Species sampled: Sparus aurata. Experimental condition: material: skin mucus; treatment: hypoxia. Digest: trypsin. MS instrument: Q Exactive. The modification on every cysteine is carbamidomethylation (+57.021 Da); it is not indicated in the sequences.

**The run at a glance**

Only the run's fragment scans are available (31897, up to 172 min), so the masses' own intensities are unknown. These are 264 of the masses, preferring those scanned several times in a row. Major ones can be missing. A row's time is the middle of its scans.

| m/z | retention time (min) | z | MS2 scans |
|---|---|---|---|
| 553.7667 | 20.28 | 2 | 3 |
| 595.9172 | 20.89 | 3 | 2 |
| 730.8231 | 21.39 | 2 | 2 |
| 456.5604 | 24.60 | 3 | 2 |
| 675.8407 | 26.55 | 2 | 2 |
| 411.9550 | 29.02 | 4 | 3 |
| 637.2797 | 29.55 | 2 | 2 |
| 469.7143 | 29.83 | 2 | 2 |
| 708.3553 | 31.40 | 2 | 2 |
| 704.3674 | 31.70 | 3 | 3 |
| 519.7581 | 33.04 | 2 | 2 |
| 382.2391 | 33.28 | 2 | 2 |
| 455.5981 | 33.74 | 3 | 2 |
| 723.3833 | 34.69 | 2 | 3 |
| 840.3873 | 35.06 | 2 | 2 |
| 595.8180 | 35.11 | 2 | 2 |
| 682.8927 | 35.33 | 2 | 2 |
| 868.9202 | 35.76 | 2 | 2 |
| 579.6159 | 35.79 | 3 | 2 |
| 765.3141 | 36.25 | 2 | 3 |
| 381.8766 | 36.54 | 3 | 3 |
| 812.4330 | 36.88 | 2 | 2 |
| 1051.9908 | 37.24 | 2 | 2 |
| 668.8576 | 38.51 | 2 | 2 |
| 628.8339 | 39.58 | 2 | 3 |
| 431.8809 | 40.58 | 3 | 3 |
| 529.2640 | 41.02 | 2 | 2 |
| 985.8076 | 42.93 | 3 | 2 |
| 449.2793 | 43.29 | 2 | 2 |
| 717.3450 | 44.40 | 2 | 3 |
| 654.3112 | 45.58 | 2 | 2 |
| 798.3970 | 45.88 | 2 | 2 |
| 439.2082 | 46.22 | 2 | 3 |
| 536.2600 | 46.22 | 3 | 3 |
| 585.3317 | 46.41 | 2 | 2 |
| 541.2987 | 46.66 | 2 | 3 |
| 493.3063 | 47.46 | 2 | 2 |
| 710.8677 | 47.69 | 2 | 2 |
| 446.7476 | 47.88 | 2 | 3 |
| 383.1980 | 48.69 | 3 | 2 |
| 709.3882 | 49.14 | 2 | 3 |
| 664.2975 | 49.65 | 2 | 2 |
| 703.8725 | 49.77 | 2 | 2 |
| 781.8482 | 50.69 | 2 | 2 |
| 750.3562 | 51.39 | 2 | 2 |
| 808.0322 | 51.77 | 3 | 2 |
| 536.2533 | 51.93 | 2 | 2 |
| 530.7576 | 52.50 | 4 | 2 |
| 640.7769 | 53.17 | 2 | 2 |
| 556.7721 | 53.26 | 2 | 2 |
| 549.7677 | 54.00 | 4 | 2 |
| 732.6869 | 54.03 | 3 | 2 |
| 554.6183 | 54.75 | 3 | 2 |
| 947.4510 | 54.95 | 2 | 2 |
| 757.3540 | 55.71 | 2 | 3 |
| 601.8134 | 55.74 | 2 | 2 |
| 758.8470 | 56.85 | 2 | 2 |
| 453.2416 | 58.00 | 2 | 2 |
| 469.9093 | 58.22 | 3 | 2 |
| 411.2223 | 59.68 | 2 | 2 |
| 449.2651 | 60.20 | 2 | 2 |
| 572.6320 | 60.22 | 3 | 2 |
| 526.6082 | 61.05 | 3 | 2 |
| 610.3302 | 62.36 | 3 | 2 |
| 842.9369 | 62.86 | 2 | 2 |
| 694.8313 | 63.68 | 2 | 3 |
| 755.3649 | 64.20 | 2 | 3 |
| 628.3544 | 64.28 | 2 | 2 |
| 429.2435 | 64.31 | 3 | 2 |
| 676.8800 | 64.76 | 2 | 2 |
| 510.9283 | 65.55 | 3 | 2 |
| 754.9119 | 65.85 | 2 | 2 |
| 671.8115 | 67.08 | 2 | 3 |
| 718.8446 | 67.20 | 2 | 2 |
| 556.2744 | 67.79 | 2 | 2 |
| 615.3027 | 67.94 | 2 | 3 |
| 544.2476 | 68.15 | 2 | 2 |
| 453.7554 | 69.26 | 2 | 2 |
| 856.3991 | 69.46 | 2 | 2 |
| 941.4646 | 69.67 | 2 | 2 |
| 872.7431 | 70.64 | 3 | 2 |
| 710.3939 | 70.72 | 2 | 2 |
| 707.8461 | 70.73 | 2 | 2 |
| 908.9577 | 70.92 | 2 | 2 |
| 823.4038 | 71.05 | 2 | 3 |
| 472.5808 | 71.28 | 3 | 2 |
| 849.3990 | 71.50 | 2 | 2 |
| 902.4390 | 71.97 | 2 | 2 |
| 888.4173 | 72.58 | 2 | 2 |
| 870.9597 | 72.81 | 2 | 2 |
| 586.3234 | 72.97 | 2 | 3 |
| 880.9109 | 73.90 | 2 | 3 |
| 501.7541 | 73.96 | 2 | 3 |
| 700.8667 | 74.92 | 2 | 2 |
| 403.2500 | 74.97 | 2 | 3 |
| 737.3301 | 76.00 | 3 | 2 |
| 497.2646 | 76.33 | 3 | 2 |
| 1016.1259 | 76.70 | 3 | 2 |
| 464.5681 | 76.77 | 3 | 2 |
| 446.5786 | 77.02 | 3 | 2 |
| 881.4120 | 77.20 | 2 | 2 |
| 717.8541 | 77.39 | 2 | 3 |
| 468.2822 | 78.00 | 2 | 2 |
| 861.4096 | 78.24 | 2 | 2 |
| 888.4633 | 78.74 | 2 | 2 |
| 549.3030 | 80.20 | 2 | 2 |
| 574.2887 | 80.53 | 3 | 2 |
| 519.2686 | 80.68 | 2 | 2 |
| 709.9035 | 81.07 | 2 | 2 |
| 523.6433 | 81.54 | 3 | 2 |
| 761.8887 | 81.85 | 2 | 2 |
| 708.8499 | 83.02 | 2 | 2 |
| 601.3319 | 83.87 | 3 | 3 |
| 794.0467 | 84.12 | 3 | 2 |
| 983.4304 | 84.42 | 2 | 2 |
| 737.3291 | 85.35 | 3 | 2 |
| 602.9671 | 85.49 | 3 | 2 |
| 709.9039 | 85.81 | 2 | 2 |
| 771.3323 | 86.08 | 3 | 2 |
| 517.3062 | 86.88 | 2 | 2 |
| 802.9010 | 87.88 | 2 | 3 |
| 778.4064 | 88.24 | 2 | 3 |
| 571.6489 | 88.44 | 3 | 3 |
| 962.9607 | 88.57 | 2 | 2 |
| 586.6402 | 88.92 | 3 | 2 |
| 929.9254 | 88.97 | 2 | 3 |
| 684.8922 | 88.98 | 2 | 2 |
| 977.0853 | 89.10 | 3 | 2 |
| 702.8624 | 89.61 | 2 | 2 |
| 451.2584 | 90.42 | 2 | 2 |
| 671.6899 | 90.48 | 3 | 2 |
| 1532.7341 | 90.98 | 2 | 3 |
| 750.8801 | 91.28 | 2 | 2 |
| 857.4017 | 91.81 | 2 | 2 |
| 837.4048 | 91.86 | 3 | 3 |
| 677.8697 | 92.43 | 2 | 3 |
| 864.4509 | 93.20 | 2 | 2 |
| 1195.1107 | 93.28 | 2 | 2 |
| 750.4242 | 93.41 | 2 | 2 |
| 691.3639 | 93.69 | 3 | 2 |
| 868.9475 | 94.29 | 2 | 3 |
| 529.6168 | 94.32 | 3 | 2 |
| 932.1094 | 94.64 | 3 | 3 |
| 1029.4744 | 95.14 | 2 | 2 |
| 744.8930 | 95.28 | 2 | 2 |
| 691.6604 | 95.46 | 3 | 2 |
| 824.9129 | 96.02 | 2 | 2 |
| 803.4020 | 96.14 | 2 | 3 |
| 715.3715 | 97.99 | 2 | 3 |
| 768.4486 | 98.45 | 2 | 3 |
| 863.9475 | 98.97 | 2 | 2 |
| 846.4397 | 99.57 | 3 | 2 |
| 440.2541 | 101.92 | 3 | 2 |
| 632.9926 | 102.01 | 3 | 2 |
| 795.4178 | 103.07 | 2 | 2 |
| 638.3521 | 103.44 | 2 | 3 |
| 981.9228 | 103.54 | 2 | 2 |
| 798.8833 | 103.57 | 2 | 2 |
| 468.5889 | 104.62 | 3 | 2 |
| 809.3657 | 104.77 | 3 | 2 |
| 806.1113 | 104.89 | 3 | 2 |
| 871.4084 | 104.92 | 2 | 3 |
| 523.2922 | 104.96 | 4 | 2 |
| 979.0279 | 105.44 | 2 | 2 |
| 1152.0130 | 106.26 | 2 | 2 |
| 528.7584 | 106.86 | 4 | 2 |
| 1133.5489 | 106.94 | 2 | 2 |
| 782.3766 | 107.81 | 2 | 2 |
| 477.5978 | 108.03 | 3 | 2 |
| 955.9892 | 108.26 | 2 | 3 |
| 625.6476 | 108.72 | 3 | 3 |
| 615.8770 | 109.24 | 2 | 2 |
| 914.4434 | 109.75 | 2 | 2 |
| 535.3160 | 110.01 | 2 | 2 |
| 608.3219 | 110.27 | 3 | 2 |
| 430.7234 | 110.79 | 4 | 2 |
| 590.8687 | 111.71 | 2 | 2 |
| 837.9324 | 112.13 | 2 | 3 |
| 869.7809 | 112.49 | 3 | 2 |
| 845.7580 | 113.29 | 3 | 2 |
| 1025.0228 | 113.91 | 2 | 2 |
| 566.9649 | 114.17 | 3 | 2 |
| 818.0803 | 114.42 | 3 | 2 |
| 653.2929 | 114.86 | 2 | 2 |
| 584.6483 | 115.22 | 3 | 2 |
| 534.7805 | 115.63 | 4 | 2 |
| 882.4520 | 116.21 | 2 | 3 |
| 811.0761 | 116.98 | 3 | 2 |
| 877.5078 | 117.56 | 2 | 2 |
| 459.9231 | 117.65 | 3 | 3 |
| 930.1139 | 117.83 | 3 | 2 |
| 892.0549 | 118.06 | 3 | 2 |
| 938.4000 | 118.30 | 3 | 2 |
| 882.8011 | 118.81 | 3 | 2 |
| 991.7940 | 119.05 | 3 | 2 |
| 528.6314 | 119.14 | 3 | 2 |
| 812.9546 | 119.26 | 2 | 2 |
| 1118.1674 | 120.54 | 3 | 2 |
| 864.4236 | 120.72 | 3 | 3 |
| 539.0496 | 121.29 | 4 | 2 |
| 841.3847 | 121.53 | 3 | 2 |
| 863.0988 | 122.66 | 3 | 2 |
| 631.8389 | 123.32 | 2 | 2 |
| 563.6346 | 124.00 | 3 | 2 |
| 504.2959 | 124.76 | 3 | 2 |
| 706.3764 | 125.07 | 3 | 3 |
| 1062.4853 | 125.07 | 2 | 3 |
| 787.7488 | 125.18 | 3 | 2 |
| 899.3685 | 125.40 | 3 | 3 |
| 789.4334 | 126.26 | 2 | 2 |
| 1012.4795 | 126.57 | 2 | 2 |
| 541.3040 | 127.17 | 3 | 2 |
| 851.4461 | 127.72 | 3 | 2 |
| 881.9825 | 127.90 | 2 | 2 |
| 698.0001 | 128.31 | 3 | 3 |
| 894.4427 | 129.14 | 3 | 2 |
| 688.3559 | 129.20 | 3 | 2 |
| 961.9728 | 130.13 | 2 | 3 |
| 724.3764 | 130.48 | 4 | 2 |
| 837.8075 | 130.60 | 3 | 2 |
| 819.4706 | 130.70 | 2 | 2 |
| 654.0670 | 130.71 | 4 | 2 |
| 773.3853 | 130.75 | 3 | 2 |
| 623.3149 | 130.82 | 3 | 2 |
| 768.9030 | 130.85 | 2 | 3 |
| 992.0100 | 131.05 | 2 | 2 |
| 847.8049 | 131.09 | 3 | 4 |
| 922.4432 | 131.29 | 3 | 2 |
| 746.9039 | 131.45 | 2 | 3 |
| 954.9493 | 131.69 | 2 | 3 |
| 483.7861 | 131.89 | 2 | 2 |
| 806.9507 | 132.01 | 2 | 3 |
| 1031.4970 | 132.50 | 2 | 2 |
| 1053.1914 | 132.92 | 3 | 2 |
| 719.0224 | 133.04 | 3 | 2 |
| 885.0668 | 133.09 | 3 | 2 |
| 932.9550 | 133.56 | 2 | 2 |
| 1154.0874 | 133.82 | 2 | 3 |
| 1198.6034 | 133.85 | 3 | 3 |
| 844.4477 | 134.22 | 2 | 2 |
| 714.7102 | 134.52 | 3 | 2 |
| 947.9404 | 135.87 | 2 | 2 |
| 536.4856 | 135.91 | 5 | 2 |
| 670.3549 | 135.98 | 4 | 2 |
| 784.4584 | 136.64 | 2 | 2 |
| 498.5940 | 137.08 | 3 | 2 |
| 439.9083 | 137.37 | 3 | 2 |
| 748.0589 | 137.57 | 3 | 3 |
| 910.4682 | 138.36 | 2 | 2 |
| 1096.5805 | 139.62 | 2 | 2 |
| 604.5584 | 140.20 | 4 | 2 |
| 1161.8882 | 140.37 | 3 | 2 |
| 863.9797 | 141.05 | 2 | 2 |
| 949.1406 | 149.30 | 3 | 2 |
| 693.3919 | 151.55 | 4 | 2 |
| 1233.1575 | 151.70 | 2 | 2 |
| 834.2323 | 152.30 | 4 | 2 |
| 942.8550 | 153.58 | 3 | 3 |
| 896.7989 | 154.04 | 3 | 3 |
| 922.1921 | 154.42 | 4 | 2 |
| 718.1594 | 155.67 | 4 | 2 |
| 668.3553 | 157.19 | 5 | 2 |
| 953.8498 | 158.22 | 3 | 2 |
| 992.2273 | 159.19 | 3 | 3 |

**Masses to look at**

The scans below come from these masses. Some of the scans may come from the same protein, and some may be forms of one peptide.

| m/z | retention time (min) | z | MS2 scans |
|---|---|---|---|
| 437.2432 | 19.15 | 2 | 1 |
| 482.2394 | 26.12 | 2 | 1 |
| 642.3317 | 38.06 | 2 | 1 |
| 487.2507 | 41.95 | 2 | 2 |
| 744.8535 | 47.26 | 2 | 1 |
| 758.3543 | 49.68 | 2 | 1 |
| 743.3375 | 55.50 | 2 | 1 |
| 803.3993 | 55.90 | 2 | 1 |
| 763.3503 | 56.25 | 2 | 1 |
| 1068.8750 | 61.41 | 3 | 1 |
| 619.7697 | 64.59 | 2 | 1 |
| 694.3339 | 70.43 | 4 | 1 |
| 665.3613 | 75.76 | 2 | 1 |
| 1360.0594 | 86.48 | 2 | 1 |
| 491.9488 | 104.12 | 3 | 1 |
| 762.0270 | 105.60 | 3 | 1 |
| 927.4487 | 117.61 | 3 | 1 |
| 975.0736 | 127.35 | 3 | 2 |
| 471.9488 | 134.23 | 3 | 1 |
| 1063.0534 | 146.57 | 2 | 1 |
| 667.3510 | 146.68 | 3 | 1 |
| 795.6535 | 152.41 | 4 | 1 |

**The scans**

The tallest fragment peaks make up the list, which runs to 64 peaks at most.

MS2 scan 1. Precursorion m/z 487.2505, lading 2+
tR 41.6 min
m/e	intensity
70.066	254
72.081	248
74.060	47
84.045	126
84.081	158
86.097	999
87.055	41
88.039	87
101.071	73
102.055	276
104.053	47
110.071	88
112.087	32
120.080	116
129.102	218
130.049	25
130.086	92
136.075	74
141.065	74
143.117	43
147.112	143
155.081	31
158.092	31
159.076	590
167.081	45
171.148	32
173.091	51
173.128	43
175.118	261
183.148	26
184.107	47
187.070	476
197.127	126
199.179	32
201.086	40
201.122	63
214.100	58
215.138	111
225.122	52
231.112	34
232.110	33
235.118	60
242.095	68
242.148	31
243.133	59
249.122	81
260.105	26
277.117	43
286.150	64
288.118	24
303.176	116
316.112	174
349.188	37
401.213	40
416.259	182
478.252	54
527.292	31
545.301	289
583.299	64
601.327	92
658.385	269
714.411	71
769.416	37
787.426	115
Peptide: DAELEIQR
Estimated confidence: 90%
Peaks accounted for:
175.118: y1
303.176: y2
416.259: y3
545.301: y4
658.385: y5
787.426: y6
187.070: b2
316.112: b3
158.092: y1-NH3
286.150: y2-NH3
527.292: y4-H2O
769.416: y6-H2O
88.039: a1
159.076: a2
288.118: a3
173.091: internal AE-CO
201.086: internal AE
215.138: internal EL-CO
225.122: internal EL-H2O
242.148: internal IQ
243.133: internal EL
84.045: Imm-E-H2O
86.097: Imm-L/I
101.071: Imm-Q
102.055: Imm-E
112.087: Imm-R-NH3

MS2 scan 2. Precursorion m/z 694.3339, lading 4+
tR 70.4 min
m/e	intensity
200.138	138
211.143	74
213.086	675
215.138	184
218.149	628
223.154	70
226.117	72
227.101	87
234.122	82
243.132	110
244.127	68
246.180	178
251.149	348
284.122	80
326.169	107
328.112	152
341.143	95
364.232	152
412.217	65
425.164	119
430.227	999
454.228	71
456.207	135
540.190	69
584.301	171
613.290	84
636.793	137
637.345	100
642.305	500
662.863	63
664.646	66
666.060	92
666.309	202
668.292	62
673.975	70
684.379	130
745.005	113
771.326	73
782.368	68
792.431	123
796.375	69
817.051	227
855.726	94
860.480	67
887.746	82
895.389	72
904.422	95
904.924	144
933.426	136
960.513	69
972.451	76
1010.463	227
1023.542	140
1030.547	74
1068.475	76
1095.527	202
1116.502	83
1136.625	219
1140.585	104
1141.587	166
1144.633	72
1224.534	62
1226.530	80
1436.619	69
Peptide: IPDPDDKKPEDWDKPENIPDPDAK
Estimated confidence: 90%
Protein: Calreticulin (CALR, A0A671VE88)
Peaks accounted for:
218.149: y2
430.227: y4
642.305: y6
1095.527: y10
933.426: y16^2
817.051: y21^3
887.746: y23^3
666.060: y23^4
211.143: b2
326.169: b3
1010.463: b17^2
673.975: b17^3
782.368: b20^3
200.138: y2-H2O
412.217: y4-H2O
284.122: internal PDA
328.112: internal DPD
341.143: internal PEN
425.164: internal PDPD
454.228: internal PENI
456.207: internal PDDK
540.190: internal PDPDD
584.301: internal PDDKK
666.309: internal PENIPD
771.326: internal PEDWDK

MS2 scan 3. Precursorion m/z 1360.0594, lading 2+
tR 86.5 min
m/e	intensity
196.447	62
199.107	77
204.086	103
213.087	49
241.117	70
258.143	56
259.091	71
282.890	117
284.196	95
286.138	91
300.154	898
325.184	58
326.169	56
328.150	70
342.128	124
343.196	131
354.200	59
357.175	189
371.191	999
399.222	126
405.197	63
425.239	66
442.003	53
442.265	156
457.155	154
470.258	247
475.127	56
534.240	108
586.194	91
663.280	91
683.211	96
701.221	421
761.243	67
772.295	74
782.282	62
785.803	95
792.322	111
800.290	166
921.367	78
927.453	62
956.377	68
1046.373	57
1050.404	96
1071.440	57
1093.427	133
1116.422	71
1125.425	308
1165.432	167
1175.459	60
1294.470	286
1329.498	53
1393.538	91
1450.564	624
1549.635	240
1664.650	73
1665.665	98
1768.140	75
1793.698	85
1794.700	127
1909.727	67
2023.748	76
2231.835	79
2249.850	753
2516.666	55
Peptide: ADLAVPEDDEDVGVEDEEEEEEEK
Estimated confidence: 99%
Protein: Caveolae associated protein 2a (CAVIN2, A0A671W2Q9)
Peaks accounted for:
405.197: y3
534.240: y4
663.280: y5
792.322: y6
921.367: y7
1050.404: y8
1165.432: y9
1294.470: y10
1393.538: y11
1450.564: y12
1549.635: y13
1664.650: y14
1793.698: y15
2023.748: y17
2249.850: y19
1125.425: y19^2
300.154: b3
371.191: b4
470.258: b5
258.143: y2-H2O
2231.835: y19-H2O
1116.422: y19-H2O^2
343.196: a4
442.265: a5
259.091: internal EE
284.196: internal LAV
286.138: internal GVE
326.169: internal VPE
342.128: internal PED
399.222: internal DLAV
457.155: internal PEDD
475.127: internal DDED
586.194: internal PEDDE
701.221: internal PEDDED
1665.665: y14+i
1794.700: y15+i

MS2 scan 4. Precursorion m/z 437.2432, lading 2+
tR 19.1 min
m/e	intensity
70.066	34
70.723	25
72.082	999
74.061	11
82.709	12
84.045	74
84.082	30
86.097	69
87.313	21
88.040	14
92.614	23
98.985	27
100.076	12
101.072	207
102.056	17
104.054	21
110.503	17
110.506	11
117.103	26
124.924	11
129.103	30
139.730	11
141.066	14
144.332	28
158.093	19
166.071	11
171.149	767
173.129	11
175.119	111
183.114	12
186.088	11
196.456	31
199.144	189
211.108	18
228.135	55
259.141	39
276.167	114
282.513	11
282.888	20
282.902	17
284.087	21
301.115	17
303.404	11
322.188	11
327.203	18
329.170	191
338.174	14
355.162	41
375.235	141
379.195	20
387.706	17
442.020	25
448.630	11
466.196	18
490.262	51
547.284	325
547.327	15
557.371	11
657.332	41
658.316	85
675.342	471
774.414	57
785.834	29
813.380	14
Peptide: VVQGDVTR
Estimated confidence: 99%
Protein: Caveolae associated protein 2a (CAVIN2, A0A671W2Q9)
Peaks accounted for:
175.119: y1
276.167: y2
375.235: y3
490.262: y4
547.284: y5
675.342: y6
338.174: y6^2
774.414: y7
387.706: y7^2
199.144: b2
327.203: b3
158.093: y1-NH3
259.141: y2-NH3
657.332: y6-H2O
658.316: y6-NH3
329.170: y6-H2O^2
379.195: y7-NH3^2
171.149: a2
186.088: internal QG
228.135: internal VQ
301.115: internal QGD
72.082: Imm-V
74.061: Imm-T
84.045: Imm-Q-NH3
88.040: Imm-D
101.072: Imm-Q

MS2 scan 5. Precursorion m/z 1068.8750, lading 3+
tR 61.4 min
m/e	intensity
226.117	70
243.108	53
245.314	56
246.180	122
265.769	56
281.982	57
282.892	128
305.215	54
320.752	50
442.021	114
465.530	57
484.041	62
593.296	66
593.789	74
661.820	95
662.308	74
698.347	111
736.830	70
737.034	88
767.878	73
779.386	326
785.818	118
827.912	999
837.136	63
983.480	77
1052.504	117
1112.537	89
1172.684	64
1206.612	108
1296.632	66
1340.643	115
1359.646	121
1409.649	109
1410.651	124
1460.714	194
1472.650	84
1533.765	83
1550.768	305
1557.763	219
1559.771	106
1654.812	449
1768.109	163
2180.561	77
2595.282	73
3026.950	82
Peptide: KPADANTPSTQQTPLPPPSSQTQLTQEDVK
Estimated confidence: 60%
Not ruled out: something unlisted, 40%
Protein: Protein phosphatase 1 regulatory subunit 37 (PPP1R37, A0A671W347), if the peptide is right
Peaks accounted for:
246.180: y2
1460.714: y13
1557.763: y14
779.386: y14^2
1654.812: y15
827.912: y15^2
698.347: b7
983.480: b10
1340.643: b13
1550.768: b15
661.820: b13-H2O^2
662.308: b13-NH3^2

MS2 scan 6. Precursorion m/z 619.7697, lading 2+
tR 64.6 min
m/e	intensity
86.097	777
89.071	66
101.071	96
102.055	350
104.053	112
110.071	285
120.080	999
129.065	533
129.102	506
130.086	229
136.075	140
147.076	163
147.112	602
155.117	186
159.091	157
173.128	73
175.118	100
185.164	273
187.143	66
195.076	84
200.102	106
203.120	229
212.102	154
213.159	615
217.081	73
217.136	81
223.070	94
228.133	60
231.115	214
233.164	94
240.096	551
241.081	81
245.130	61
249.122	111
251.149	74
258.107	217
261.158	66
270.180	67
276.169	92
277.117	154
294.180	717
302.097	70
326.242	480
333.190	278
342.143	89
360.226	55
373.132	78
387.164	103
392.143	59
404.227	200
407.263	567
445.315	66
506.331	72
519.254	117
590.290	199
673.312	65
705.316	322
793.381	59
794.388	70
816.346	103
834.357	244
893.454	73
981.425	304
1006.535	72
Peptide: EQFEDADAWK
Estimated confidence: 99%
Protein: Calreticulin (CALR, A0A671VE88)
Peaks accounted for:
147.112: y1
333.190: y2
404.227: y3
519.254: y4
590.290: y5
705.316: y6
834.357: y7
981.425: y8
258.107: b2
129.102: y1-H2O
130.086: y1-NH3
816.346: y7-H2O
240.096: b2-H2O
241.081: b2-NH3
387.164: b3-H2O
102.055: a1
302.097: internal DAD
373.132: internal DADA
392.143: internal FED
101.071: Imm-Q
120.080: Imm-F
159.091: Imm-W

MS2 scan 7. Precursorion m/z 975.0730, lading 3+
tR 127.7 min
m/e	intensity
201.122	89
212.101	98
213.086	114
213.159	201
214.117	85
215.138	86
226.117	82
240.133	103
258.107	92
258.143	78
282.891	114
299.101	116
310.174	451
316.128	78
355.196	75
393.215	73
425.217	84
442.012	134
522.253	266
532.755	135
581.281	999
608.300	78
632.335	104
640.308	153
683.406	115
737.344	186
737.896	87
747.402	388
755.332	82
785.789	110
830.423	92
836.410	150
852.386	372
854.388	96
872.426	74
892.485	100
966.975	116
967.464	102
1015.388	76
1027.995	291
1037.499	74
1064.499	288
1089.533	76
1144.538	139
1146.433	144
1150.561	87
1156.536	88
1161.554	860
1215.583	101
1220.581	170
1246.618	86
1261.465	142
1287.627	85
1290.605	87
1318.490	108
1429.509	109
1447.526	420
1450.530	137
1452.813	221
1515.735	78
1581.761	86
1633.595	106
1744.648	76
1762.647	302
Peptide: KPDDWDEEMDGEWEPPMVTNPDYK
Estimated confidence: 99%
Protein: Calreticulin (CALR, A0A671VE88)
Peaks accounted for:
310.174: y2
522.253: y4
737.344: y6
836.410: y7
1064.499: y9
532.755: y9^2
1161.554: y10
581.281: y10^2
1290.605: y11
1015.388: b8
1146.433: b9
1261.465: b10
1318.490: b11
1447.526: b12
1633.595: b13
1762.647: b14
1144.538: y10-NH3
1429.509: b12-H2O
1744.648: b14-H2O
201.122: internal VT
212.101: internal NP
213.086: internal PD
316.128: internal EW
425.217: internal PPMV
640.308: internal PPMVTN

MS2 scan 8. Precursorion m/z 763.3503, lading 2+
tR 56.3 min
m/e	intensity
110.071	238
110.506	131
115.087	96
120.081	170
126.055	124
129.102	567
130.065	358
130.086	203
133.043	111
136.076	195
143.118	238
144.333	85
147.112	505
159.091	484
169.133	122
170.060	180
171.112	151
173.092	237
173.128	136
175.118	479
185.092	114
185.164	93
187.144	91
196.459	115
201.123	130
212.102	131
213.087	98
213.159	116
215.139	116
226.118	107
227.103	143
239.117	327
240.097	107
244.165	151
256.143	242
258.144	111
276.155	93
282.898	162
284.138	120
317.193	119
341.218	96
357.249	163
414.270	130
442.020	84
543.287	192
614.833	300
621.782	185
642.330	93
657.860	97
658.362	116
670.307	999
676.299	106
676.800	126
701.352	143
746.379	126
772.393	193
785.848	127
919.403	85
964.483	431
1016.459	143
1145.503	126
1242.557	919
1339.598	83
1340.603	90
Peptide: WPPEEDASAPEAAR
Estimated confidence: 99%
Protein: LIM domain and actin binding 1a (lima1a, A0A671V811)
Peaks accounted for:
175.118: y1
317.193: y3
543.287: y5
701.352: y7
772.393: y8
1016.459: y10
1145.503: y11
1242.557: y12
621.782: y12^2
1339.598: y13
670.307: y13^2
284.138: b2
256.143: a2
159.091: Imm-W
1340.603: y13+i

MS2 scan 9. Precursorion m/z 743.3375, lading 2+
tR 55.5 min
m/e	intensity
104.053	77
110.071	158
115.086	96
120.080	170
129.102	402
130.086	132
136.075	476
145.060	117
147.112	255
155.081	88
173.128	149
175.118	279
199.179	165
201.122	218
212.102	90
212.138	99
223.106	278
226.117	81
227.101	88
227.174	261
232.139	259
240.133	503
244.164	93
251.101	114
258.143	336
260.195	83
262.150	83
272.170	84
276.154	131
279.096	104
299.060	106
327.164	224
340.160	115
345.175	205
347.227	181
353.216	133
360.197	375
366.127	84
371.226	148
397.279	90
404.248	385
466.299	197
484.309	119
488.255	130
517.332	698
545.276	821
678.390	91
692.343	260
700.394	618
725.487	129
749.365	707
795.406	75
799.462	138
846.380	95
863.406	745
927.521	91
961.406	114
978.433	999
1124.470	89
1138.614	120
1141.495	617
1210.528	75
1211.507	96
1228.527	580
Peptide: GSLSYDNGFGQGAGR
Estimated confidence: 99%
Protein: Geranylgeranyl transferase type-1 subunit beta (CCDC112, A0A671UL71)
Peaks accounted for:
175.118: y1
232.139: y2
360.197: y4
488.255: y5
545.276: y6
692.343: y7
749.365: y8
863.406: y9
978.433: y10
1141.495: y11
1228.527: y12
145.060: b2
258.143: b3
345.175: b4
846.380: y9-NH3
961.406: y10-NH3
1124.470: y11-NH3
1211.507: y12-NH3
240.133: b3-H2O
327.164: b4-H2O
173.128: internal SL-CO
201.122: internal SL
223.106: internal SY-CO
251.101: internal SY
279.096: internal YD
366.127: internal SYD
120.080: Imm-F
136.075: Imm-Y

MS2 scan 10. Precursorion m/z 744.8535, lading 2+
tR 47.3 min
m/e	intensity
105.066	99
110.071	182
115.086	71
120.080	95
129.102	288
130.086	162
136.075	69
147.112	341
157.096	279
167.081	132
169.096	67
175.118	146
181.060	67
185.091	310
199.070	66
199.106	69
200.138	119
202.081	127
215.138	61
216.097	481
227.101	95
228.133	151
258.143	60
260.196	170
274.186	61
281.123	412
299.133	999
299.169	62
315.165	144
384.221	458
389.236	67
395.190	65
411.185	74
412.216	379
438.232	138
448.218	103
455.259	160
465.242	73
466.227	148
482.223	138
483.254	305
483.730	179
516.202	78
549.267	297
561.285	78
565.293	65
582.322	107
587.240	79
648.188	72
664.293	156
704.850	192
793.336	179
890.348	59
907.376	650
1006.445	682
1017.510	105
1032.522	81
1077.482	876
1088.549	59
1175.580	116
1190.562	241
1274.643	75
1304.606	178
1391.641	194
Peptide: PSNLAVNEDCELK
Estimated confidence: 99%
Protein: mitogen-activated protein kinase (mapk14b, A0A671WKI9)
Peaks accounted for:
147.112: y1
260.196: y2
389.236: y3
549.267: y4
664.293: y5
793.336: y6
907.376: y7
1006.445: y8
1077.482: y9
1190.562: y10
1304.606: y11
1391.641: y12
185.091: b2
299.133: b3
412.216: b4
483.254: b5
582.322: b6
129.102: y1-H2O
130.086: y1-NH3
890.348: y7-NH3
167.081: b2-H2O
281.123: b3-H2O
395.190: b4-NH3
465.242: b5-H2O
466.227: b5-NH3
565.293: b6-NH3
157.096: a2
384.221: a4
455.259: a5
200.138: internal NL-CO
202.081: internal SN
228.133: internal NL
299.169: internal NLA
315.165: internal SNL

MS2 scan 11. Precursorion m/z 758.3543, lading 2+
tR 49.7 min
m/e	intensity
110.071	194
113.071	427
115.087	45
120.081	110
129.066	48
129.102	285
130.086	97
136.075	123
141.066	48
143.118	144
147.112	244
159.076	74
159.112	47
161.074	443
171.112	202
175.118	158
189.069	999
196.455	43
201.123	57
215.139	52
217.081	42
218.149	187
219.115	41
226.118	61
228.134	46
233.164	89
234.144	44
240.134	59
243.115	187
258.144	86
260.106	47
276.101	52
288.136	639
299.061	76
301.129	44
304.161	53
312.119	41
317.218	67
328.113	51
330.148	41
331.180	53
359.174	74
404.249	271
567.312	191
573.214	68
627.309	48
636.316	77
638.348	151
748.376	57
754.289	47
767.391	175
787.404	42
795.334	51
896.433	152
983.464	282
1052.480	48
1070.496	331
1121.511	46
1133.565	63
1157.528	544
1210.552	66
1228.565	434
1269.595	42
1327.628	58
Peptide: GMVASSSEEAYSVAK
Estimated confidence: 99%
Protein: Succinate--CoA ligase [ADP-forming] subunit beta, mitochondrial (SUCLA2, A0A671TS27)
Peaks accounted for:
147.112: y1
218.149: y2
317.218: y3
404.249: y4
567.312: y5
638.348: y6
767.391: y7
896.433: y8
983.464: y9
1070.496: y10
1157.528: y11
1228.565: y12
1327.628: y13
189.069: b2
288.136: b3
359.174: b4
129.102: y1-H2O
130.086: y1-NH3
201.123: y2-NH3
1052.480: y10-H2O
1210.552: y12-H2O
161.074: a2
331.180: a4
141.066: internal AS-H2O
143.118: internal VA-CO
159.076: internal AS
171.112: internal VA
217.081: internal SE
240.134: internal VAS-H2O
258.144: internal VAS
136.075: Imm-Y

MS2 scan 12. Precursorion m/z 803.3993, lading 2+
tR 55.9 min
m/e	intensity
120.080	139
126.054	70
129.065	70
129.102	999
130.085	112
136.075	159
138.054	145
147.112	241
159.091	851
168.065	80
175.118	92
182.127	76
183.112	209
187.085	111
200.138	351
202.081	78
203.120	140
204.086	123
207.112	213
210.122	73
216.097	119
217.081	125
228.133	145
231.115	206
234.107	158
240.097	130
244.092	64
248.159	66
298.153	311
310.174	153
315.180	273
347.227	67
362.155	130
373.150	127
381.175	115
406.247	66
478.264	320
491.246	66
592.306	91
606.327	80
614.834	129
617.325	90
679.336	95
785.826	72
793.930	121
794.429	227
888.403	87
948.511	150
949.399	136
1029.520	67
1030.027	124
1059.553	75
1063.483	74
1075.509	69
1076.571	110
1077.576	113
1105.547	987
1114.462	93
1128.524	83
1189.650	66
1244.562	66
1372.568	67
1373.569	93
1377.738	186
Peptide: GEWKPSEISNPAYK
Estimated confidence: 99%
Protein: Calreticulin (CALR, A0A671VE88)
Peaks accounted for:
147.112: y1
310.174: y2
478.264: y4
592.306: y5
679.336: y6
1105.547: y10
617.325: y11^2
373.150: b3
1128.524: b10
129.102: y1-H2O
130.085: y1-NH3
136.075: Imm-Y
159.091: Imm-W

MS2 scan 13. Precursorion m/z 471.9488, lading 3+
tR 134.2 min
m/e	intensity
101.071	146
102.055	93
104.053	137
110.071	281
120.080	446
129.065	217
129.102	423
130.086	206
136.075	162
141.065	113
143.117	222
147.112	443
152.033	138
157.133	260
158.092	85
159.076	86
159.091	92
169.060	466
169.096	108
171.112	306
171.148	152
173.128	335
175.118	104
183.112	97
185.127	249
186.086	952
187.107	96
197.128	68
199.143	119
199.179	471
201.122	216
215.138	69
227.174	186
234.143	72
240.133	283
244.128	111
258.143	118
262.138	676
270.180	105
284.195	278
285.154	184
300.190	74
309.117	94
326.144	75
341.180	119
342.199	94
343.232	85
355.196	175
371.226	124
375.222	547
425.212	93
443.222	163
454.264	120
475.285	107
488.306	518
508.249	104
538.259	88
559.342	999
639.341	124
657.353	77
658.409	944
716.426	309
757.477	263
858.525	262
Peptide: GQVSAITVVALLDK
Estimated confidence: 99%
Protein: Caveolae associated protein 2a (CAVIN2, A0A671W2Q9)
Peaks accounted for:
147.112: y1
262.138: y2
375.222: y3
488.306: y4
559.342: y5
658.409: y6
757.477: y7
858.525: y8
186.086: b2
285.154: b3
443.222: b5
657.353: b7
129.102: y1-H2O
130.086: y1-NH3
244.128: y2-H2O
169.060: b2-NH3
425.212: b5-H2O
639.341: b7-H2O
158.092: a2
141.065: internal SA-H2O
143.117: internal VA-CO
157.133: internal AI-CO
159.076: internal SA
169.096: internal VS-H2O
171.112: internal VA
171.148: internal VV-CO
173.128: internal TV-CO
183.112: internal TV-H2O
185.127: internal AI
187.107: internal VS
197.128: internal IT-H2O
199.143: internal VV
199.179: internal LL-CO
201.122: internal TV
215.138: internal IT
227.174: internal LL
240.133: internal VSA-H2O
258.143: internal VSA
270.180: internal VVA
284.195: internal VAL
300.190: internal TVV
342.199: internal LLD
371.226: internal VSAI
101.071: Imm-Q

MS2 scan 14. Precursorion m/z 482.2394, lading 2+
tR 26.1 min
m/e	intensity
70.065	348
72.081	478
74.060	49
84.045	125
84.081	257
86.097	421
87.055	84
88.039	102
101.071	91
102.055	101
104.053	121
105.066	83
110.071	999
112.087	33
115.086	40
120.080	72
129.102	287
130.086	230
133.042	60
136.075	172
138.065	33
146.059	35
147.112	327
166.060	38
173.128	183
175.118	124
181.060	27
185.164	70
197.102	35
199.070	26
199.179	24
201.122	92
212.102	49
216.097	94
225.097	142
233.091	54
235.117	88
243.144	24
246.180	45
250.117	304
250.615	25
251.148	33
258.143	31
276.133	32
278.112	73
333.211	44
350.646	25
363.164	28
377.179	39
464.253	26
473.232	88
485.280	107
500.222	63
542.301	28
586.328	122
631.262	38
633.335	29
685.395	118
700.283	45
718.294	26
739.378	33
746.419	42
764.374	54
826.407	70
Peptide: HSFQMSVK
Estimated confidence: 99%
Protein: Aminopeptidase (ERAP1, A0A671WWW6)
Peaks accounted for:
147.112: y1
246.180: y2
333.211: y3
464.253: y4
739.378: y6
826.407: y7
225.097: b2
500.222: b4
250.615: b4^2
631.262: b5
718.294: b6
129.102: y1-H2O
130.086: y1-NH3
700.283: b6-H2O
350.646: b6-H2O^2
197.102: a2
473.232: precursor-H2O^2
276.133: internal FQ
363.164: internal SFQ
72.081: Imm-V
84.045: Imm-Q-NH3
84.081: Imm-K-NH3
101.071: Imm-Q
104.053: Imm-M
110.071: Imm-H
120.080: Imm-F

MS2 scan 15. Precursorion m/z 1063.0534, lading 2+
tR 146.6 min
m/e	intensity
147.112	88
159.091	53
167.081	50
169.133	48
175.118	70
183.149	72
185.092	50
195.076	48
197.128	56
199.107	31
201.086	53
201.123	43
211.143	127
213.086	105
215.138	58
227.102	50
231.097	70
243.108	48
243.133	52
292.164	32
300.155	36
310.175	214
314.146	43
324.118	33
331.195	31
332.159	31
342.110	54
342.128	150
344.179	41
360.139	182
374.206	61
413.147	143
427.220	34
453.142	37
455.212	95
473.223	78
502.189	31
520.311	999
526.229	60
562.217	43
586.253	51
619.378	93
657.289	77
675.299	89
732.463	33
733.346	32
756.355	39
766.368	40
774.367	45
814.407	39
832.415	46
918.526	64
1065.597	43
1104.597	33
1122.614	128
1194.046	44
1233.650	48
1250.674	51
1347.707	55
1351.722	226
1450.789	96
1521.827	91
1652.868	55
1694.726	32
Peptide: ETEIMAVTQGFGELVPLYK
Estimated confidence: 90%
Protein: Aminopeptidase (ERAP1, A0A671WWW6)
Peaks accounted for:
147.112: y1
310.175: y2
520.311: y4
619.378: y5
732.463: y6
918.526: y8
1065.597: y9
1122.614: y10
1250.674: y11
1351.722: y12
1450.789: y13
1521.827: y14
1652.868: y15
231.097: b2
360.139: b3
473.223: b4
675.299: b6
774.367: b7
292.164: y2-H2O
1104.597: y10-H2O
1233.650: y11-NH3
213.086: b2-H2O
342.128: b3-H2O
455.212: b4-H2O
586.253: b5-H2O
657.289: b6-H2O
756.355: b7-H2O
169.133: internal VP-CO
183.149: internal PL-CO
197.128: internal VP
201.123: internal VT
211.143: internal PL
215.138: internal EI-CO
243.133: internal EI
300.155: internal GEL
344.179: internal TEI
374.206: internal PLY

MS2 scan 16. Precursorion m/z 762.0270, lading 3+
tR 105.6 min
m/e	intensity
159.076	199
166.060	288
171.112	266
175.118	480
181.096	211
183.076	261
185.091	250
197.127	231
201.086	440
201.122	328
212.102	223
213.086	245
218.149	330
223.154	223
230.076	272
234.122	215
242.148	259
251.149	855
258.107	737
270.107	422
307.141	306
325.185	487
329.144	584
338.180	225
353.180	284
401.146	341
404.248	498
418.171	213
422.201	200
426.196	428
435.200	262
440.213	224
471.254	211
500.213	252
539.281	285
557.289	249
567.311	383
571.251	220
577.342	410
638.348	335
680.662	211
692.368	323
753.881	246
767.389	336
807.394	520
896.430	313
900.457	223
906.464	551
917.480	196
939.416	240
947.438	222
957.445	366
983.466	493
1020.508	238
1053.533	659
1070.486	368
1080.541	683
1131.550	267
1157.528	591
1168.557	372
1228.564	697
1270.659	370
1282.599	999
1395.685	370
Relative to scan 11, the neutral mass is about 768.37 Da heavier. Shared peaks include scan 11's y5, y6, y7, y8, y9, y10, y11 and y12.
Peptide: EAGISVPDGMVASSSEEAYSVAK
Estimated confidence: 99%
Protein: Succinate--CoA ligase [ADP-forming] subunit beta, mitochondrial (SUCLA2, A0A671TS27)
Peaks accounted for:
218.149: y2
404.248: y4
567.311: y5
638.348: y6
767.389: y7
896.430: y8
983.466: y9
1070.486: y10
1157.528: y11
1228.564: y12
201.086: b2
258.107: b3
557.289: b6
201.122: y2-NH3
183.076: b2-H2O
353.180: b4-H2O
440.213: b5-H2O
539.281: b6-H2O
939.416: b10-H2O
242.148: internal AGI
270.107: internal PDG
401.146: internal PDGM
500.213: internal PDGMV
571.251: internal PDGMVA

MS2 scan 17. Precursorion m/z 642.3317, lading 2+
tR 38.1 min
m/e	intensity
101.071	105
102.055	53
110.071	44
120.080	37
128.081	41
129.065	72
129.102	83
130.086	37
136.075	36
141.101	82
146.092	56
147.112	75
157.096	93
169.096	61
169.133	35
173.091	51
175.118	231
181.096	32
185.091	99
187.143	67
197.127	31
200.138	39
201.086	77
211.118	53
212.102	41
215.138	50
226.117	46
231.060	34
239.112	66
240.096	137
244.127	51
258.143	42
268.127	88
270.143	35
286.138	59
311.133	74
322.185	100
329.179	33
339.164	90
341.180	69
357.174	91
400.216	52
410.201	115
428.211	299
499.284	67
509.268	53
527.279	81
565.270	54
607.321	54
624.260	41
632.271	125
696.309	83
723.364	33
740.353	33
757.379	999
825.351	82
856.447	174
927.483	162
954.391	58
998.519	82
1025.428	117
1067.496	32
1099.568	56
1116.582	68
Peptide: SPTAAVPSSPVDR
Estimated confidence: 99%
Protein: Caveolae associated protein 2a (CAVIN2, A0A671W2Q9)
Peaks accounted for:
175.118: y1
757.379: y7
856.447: y8
927.483: y9
998.519: y10
1099.568: y11
185.091: b2
286.138: b3
357.174: b4
428.211: b5
527.279: b6
740.353: y7-NH3
268.127: b3-H2O
339.164: b4-H2O
410.201: b5-H2O
509.268: b6-H2O
157.096: a2
258.143: a3
329.179: a4
400.216: a5
499.284: a6
169.133: internal VP-CO
173.091: internal TA
197.127: internal VP
226.117: internal TAA-H2O
244.127: internal TAA
270.143: internal PTA
341.180: internal PTAA

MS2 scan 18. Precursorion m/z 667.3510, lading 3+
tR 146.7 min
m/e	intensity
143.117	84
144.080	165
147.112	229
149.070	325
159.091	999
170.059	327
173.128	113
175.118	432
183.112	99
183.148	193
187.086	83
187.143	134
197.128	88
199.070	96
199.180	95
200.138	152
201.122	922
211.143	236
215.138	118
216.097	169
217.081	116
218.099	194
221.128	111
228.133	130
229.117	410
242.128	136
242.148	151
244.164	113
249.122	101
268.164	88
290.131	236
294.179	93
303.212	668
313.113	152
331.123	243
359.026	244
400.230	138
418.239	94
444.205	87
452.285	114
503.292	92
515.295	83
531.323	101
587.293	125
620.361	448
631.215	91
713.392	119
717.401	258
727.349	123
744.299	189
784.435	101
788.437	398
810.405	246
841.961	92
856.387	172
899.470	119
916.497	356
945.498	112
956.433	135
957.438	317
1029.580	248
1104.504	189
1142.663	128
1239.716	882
Peptide: WMDTNLPLLQAWLDKR
Estimated confidence: 99%
Protein: Aminopeptidase (ERAP1, A0A671WWW6)
Peaks accounted for:
175.118: y1
303.212: y2
418.239: y3
531.323: y4
717.401: y5
788.437: y6
916.497: y7
1029.580: y8
515.295: y8^2
1142.663: y9
1239.716: y10
620.361: y10^2
841.961: y14^2
400.230: y3-H2O
899.470: y7-NH3
631.215: b5-NH3
744.299: b6-NH3
290.131: a2
183.148: internal LP-CO
199.070: internal DT-H2O
200.138: internal NL-CO
201.122: internal LD-CO
211.143: internal LP
216.097: internal TN
217.081: internal DT
228.133: internal NL
229.117: internal LD
242.148: internal LQ
313.113: internal DTN-H2O
331.123: internal DTN
444.205: internal DTNL
452.285: internal PLLQ
159.091: Imm-W

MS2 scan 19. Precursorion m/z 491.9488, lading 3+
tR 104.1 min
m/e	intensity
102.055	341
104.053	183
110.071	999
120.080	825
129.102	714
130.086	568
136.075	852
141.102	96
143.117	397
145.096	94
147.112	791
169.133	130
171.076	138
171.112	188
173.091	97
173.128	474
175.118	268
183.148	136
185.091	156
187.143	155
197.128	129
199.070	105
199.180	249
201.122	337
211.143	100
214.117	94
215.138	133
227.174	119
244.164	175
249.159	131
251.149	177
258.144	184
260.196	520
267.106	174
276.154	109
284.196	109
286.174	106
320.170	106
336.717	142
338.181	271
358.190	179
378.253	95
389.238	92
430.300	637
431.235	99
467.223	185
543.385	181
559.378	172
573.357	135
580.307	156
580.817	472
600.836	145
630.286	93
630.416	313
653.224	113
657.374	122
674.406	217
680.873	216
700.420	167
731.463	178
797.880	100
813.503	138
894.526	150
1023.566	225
Peptide: LSLHEYTSIGLLK
Estimated confidence: 99%
Protein: Succinate--CoA ligase [ADP-forming] subunit beta, mitochondrial (SUCLA2, A0A671TS27)
Peaks accounted for:
147.112: y1
260.196: y2
187.143: y3^2
430.300: y4
543.385: y5
630.416: y6
731.463: y7
894.526: y8
1023.566: y9
580.817: y10^2
680.873: y12^2
201.122: b2
580.307: b5
129.102: y1-H2O
130.086: y1-NH3
173.128: a2
143.117: internal IG-CO
171.112: internal IG
199.180: internal LL-CO
227.174: internal LL
251.149: internal LH
258.144: internal SIG
267.106: internal HE
284.196: internal IGL
320.170: internal SLH-H2O
338.181: internal SLH
467.223: internal SLHE
102.055: Imm-E
110.071: Imm-H
136.075: Imm-Y

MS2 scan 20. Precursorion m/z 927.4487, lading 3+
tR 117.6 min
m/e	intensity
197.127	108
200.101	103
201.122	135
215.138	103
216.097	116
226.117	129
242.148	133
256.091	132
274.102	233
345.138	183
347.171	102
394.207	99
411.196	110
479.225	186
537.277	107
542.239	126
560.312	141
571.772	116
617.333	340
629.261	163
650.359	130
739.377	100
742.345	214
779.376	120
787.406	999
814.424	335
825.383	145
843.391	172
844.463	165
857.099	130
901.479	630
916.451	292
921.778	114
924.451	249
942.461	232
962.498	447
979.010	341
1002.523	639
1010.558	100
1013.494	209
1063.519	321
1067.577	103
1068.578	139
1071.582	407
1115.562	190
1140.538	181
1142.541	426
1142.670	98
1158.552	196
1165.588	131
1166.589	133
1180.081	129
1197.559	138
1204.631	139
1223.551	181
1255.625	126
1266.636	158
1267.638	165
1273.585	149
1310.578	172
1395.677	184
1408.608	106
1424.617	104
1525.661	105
Peptide: QAFSMYEPGAAPGPTAHGPPALDSLAAR
Estimated confidence: 90%
Protein: GIT ArfGAP 1 (GIT1, A0A671X7Q4)
Peaks accounted for:
1010.558: y10
1067.577: y11
1204.631: y12
814.424: y17^2
962.498: y21^2
200.101: b2
347.171: b3
921.778: precursor-NH3^3

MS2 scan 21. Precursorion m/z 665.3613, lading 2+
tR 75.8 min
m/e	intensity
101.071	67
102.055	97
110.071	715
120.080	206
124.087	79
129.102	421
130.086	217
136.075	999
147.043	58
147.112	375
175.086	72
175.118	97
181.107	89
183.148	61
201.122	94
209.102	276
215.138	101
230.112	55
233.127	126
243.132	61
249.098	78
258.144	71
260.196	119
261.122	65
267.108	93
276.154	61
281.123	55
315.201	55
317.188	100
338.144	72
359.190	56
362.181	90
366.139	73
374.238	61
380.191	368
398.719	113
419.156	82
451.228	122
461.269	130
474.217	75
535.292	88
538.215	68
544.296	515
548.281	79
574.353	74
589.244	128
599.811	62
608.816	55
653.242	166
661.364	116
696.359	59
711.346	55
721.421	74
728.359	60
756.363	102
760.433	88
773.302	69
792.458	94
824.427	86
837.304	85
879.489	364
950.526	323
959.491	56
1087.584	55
Peptide: LEHASAFLSNLK
Estimated confidence: 99%
Protein: Cystathionine gamma-lyase (CTH, A0A671Z3I2)
Peaks accounted for:
147.112: y1
260.196: y2
374.238: y3
461.269: y4
574.353: y5
721.421: y6
792.458: y7
879.489: y8
950.526: y9
1087.584: y10
544.296: y10^2
608.816: y11^2
243.132: b2
380.191: b3
451.228: b4
756.363: b7
129.102: y1-H2O
130.086: y1-NH3
535.292: y10-H2O^2
599.811: y11-H2O^2
362.181: b3-H2O
215.138: a2
181.107: internal HA-CO
201.122: internal LS
209.102: internal HA
230.112: internal ASA
249.098: internal EH-H2O
267.108: internal EH
338.144: internal EHA
102.055: Imm-E
110.071: Imm-H
120.080: Imm-F

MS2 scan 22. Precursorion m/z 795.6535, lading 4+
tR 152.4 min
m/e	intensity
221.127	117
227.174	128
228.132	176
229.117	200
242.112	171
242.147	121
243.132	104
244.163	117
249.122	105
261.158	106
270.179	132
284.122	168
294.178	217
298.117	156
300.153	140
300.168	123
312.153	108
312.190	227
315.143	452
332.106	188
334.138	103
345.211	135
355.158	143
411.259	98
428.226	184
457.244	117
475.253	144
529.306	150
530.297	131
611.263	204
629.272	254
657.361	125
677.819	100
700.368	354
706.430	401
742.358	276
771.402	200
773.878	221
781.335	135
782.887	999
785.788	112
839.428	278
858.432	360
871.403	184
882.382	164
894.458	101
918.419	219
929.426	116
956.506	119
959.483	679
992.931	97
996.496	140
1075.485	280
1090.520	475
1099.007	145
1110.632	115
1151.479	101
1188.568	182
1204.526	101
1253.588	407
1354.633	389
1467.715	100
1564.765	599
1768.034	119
Peptide: TDDPSLIEGFLWQIPLTYMTSASSTIHR
Estimated confidence: 90%
Protein: Aminopeptidase (ERAP1, A0A671WWW6)
Peaks accounted for:
700.368: y6
771.402: y7
858.432: y8
959.483: y9
1090.520: y10
1253.588: y11
1354.633: y12
677.819: y12^2
1467.715: y13
1564.765: y14
782.887: y14^2
839.428: y15^2
996.496: y17^2
332.106: b3
629.272: b6
742.358: b7
871.403: b8
1075.485: b10
1188.568: b11
773.878: y14-H2O^2
894.458: y16-H2O^2
611.263: b6-H2O
227.174: internal LI
242.147: internal QI
243.132: internal IE
261.158: internal FL
294.178: internal PLT-H2O
300.153: internal IEG
300.168: internal LW
312.190: internal PLT
315.143: internal WQ
334.138: internal EGF
411.259: internal PSLI
428.226: internal LWQ
475.253: internal PLTY

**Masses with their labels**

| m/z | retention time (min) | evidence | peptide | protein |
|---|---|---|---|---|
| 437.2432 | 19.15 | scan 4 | VVQGDVTR | CAVIN2 |
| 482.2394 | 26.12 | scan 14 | HSFQMSVK | ERAP1 |
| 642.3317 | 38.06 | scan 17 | SPTAAVPSSPVDR | CAVIN2 |
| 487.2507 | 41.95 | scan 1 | DAELEIQR | - |
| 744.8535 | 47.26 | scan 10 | PSNLAVNEDCELK | mapk14b |
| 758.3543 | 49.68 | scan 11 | GMVASSSEEAYSVAK | SUCLA2 |
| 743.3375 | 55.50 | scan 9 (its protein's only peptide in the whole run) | GSLSYDNGFGQGAGR | CCDC112 (rests on one peptide) |
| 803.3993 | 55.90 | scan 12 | GEWKPSEISNPAYK | CALR |
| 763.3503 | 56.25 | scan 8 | WPPEEDASAPEAAR | lima1a |
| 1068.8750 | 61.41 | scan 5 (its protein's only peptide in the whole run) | KPADANTPSTQQTPLPPPSSQTQLTQEDVK (uncertain) | PPP1R37, if the peptide is right (rests on one peptide) |
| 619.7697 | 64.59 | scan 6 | EQFEDADAWK | CALR |
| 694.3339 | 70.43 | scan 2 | IPDPDDKKPEDWDKPENIPDPDAK | CALR |
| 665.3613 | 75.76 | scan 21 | LEHASAFLSNLK | CTH |
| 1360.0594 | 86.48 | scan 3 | ADLAVPEDDEDVGVEDEEEEEEEK | CAVIN2 |
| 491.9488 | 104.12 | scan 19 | LSLHEYTSIGLLK | SUCLA2 |
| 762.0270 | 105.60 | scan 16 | EAGISVPDGMVASSSEEAYSVAK | SUCLA2 |
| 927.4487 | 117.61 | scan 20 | QAFSMYEPGAAPGPTAHGPPALDSLAAR | GIT1 |
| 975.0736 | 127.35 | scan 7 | KPDDWDEEMDGEWEPPMVTNPDYK | CALR |
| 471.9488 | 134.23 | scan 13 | GQVSAITVVALLDK | CAVIN2 |
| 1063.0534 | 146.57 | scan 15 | ETEIMAVTQGFGELVPLYK | ERAP1 |
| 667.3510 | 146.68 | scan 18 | WMDTNLPLLQAWLDKR | ERAP1 |
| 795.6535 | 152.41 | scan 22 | TDDPSLIEGFLWQIPLTYMTSASSTIHR | ERAP1 |

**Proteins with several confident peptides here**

- Scans 2, 6, 7 and 12: 4 peptides of Calreticulin (CALR, A0A671VE88). These scans cover residues 26-35 and 226-287 of its 414 residues.
- Scans 3, 4, 13 and 17: 4 peptides of Caveolae associated protein 2a (CAVIN2, A0A671W2Q9). These scans cover residues 63-89, 117-124 and 423-446 of its 503 residues.
- Scans 11, 16 and 19: 3 peptides of Succinate--CoA ligase [ADP-forming] subunit beta, mitochondrial (SUCLA2, A0A671TS27). These scans cover residues 57-92 of its 467 residues.
- Scans 14, 15, 18 and 22: 4 peptides of Aminopeptidase (ERAP1, A0A671WWW6). These scans cover residues 547-574, 662-680, 786-793 and 917-932 of its 941 residues.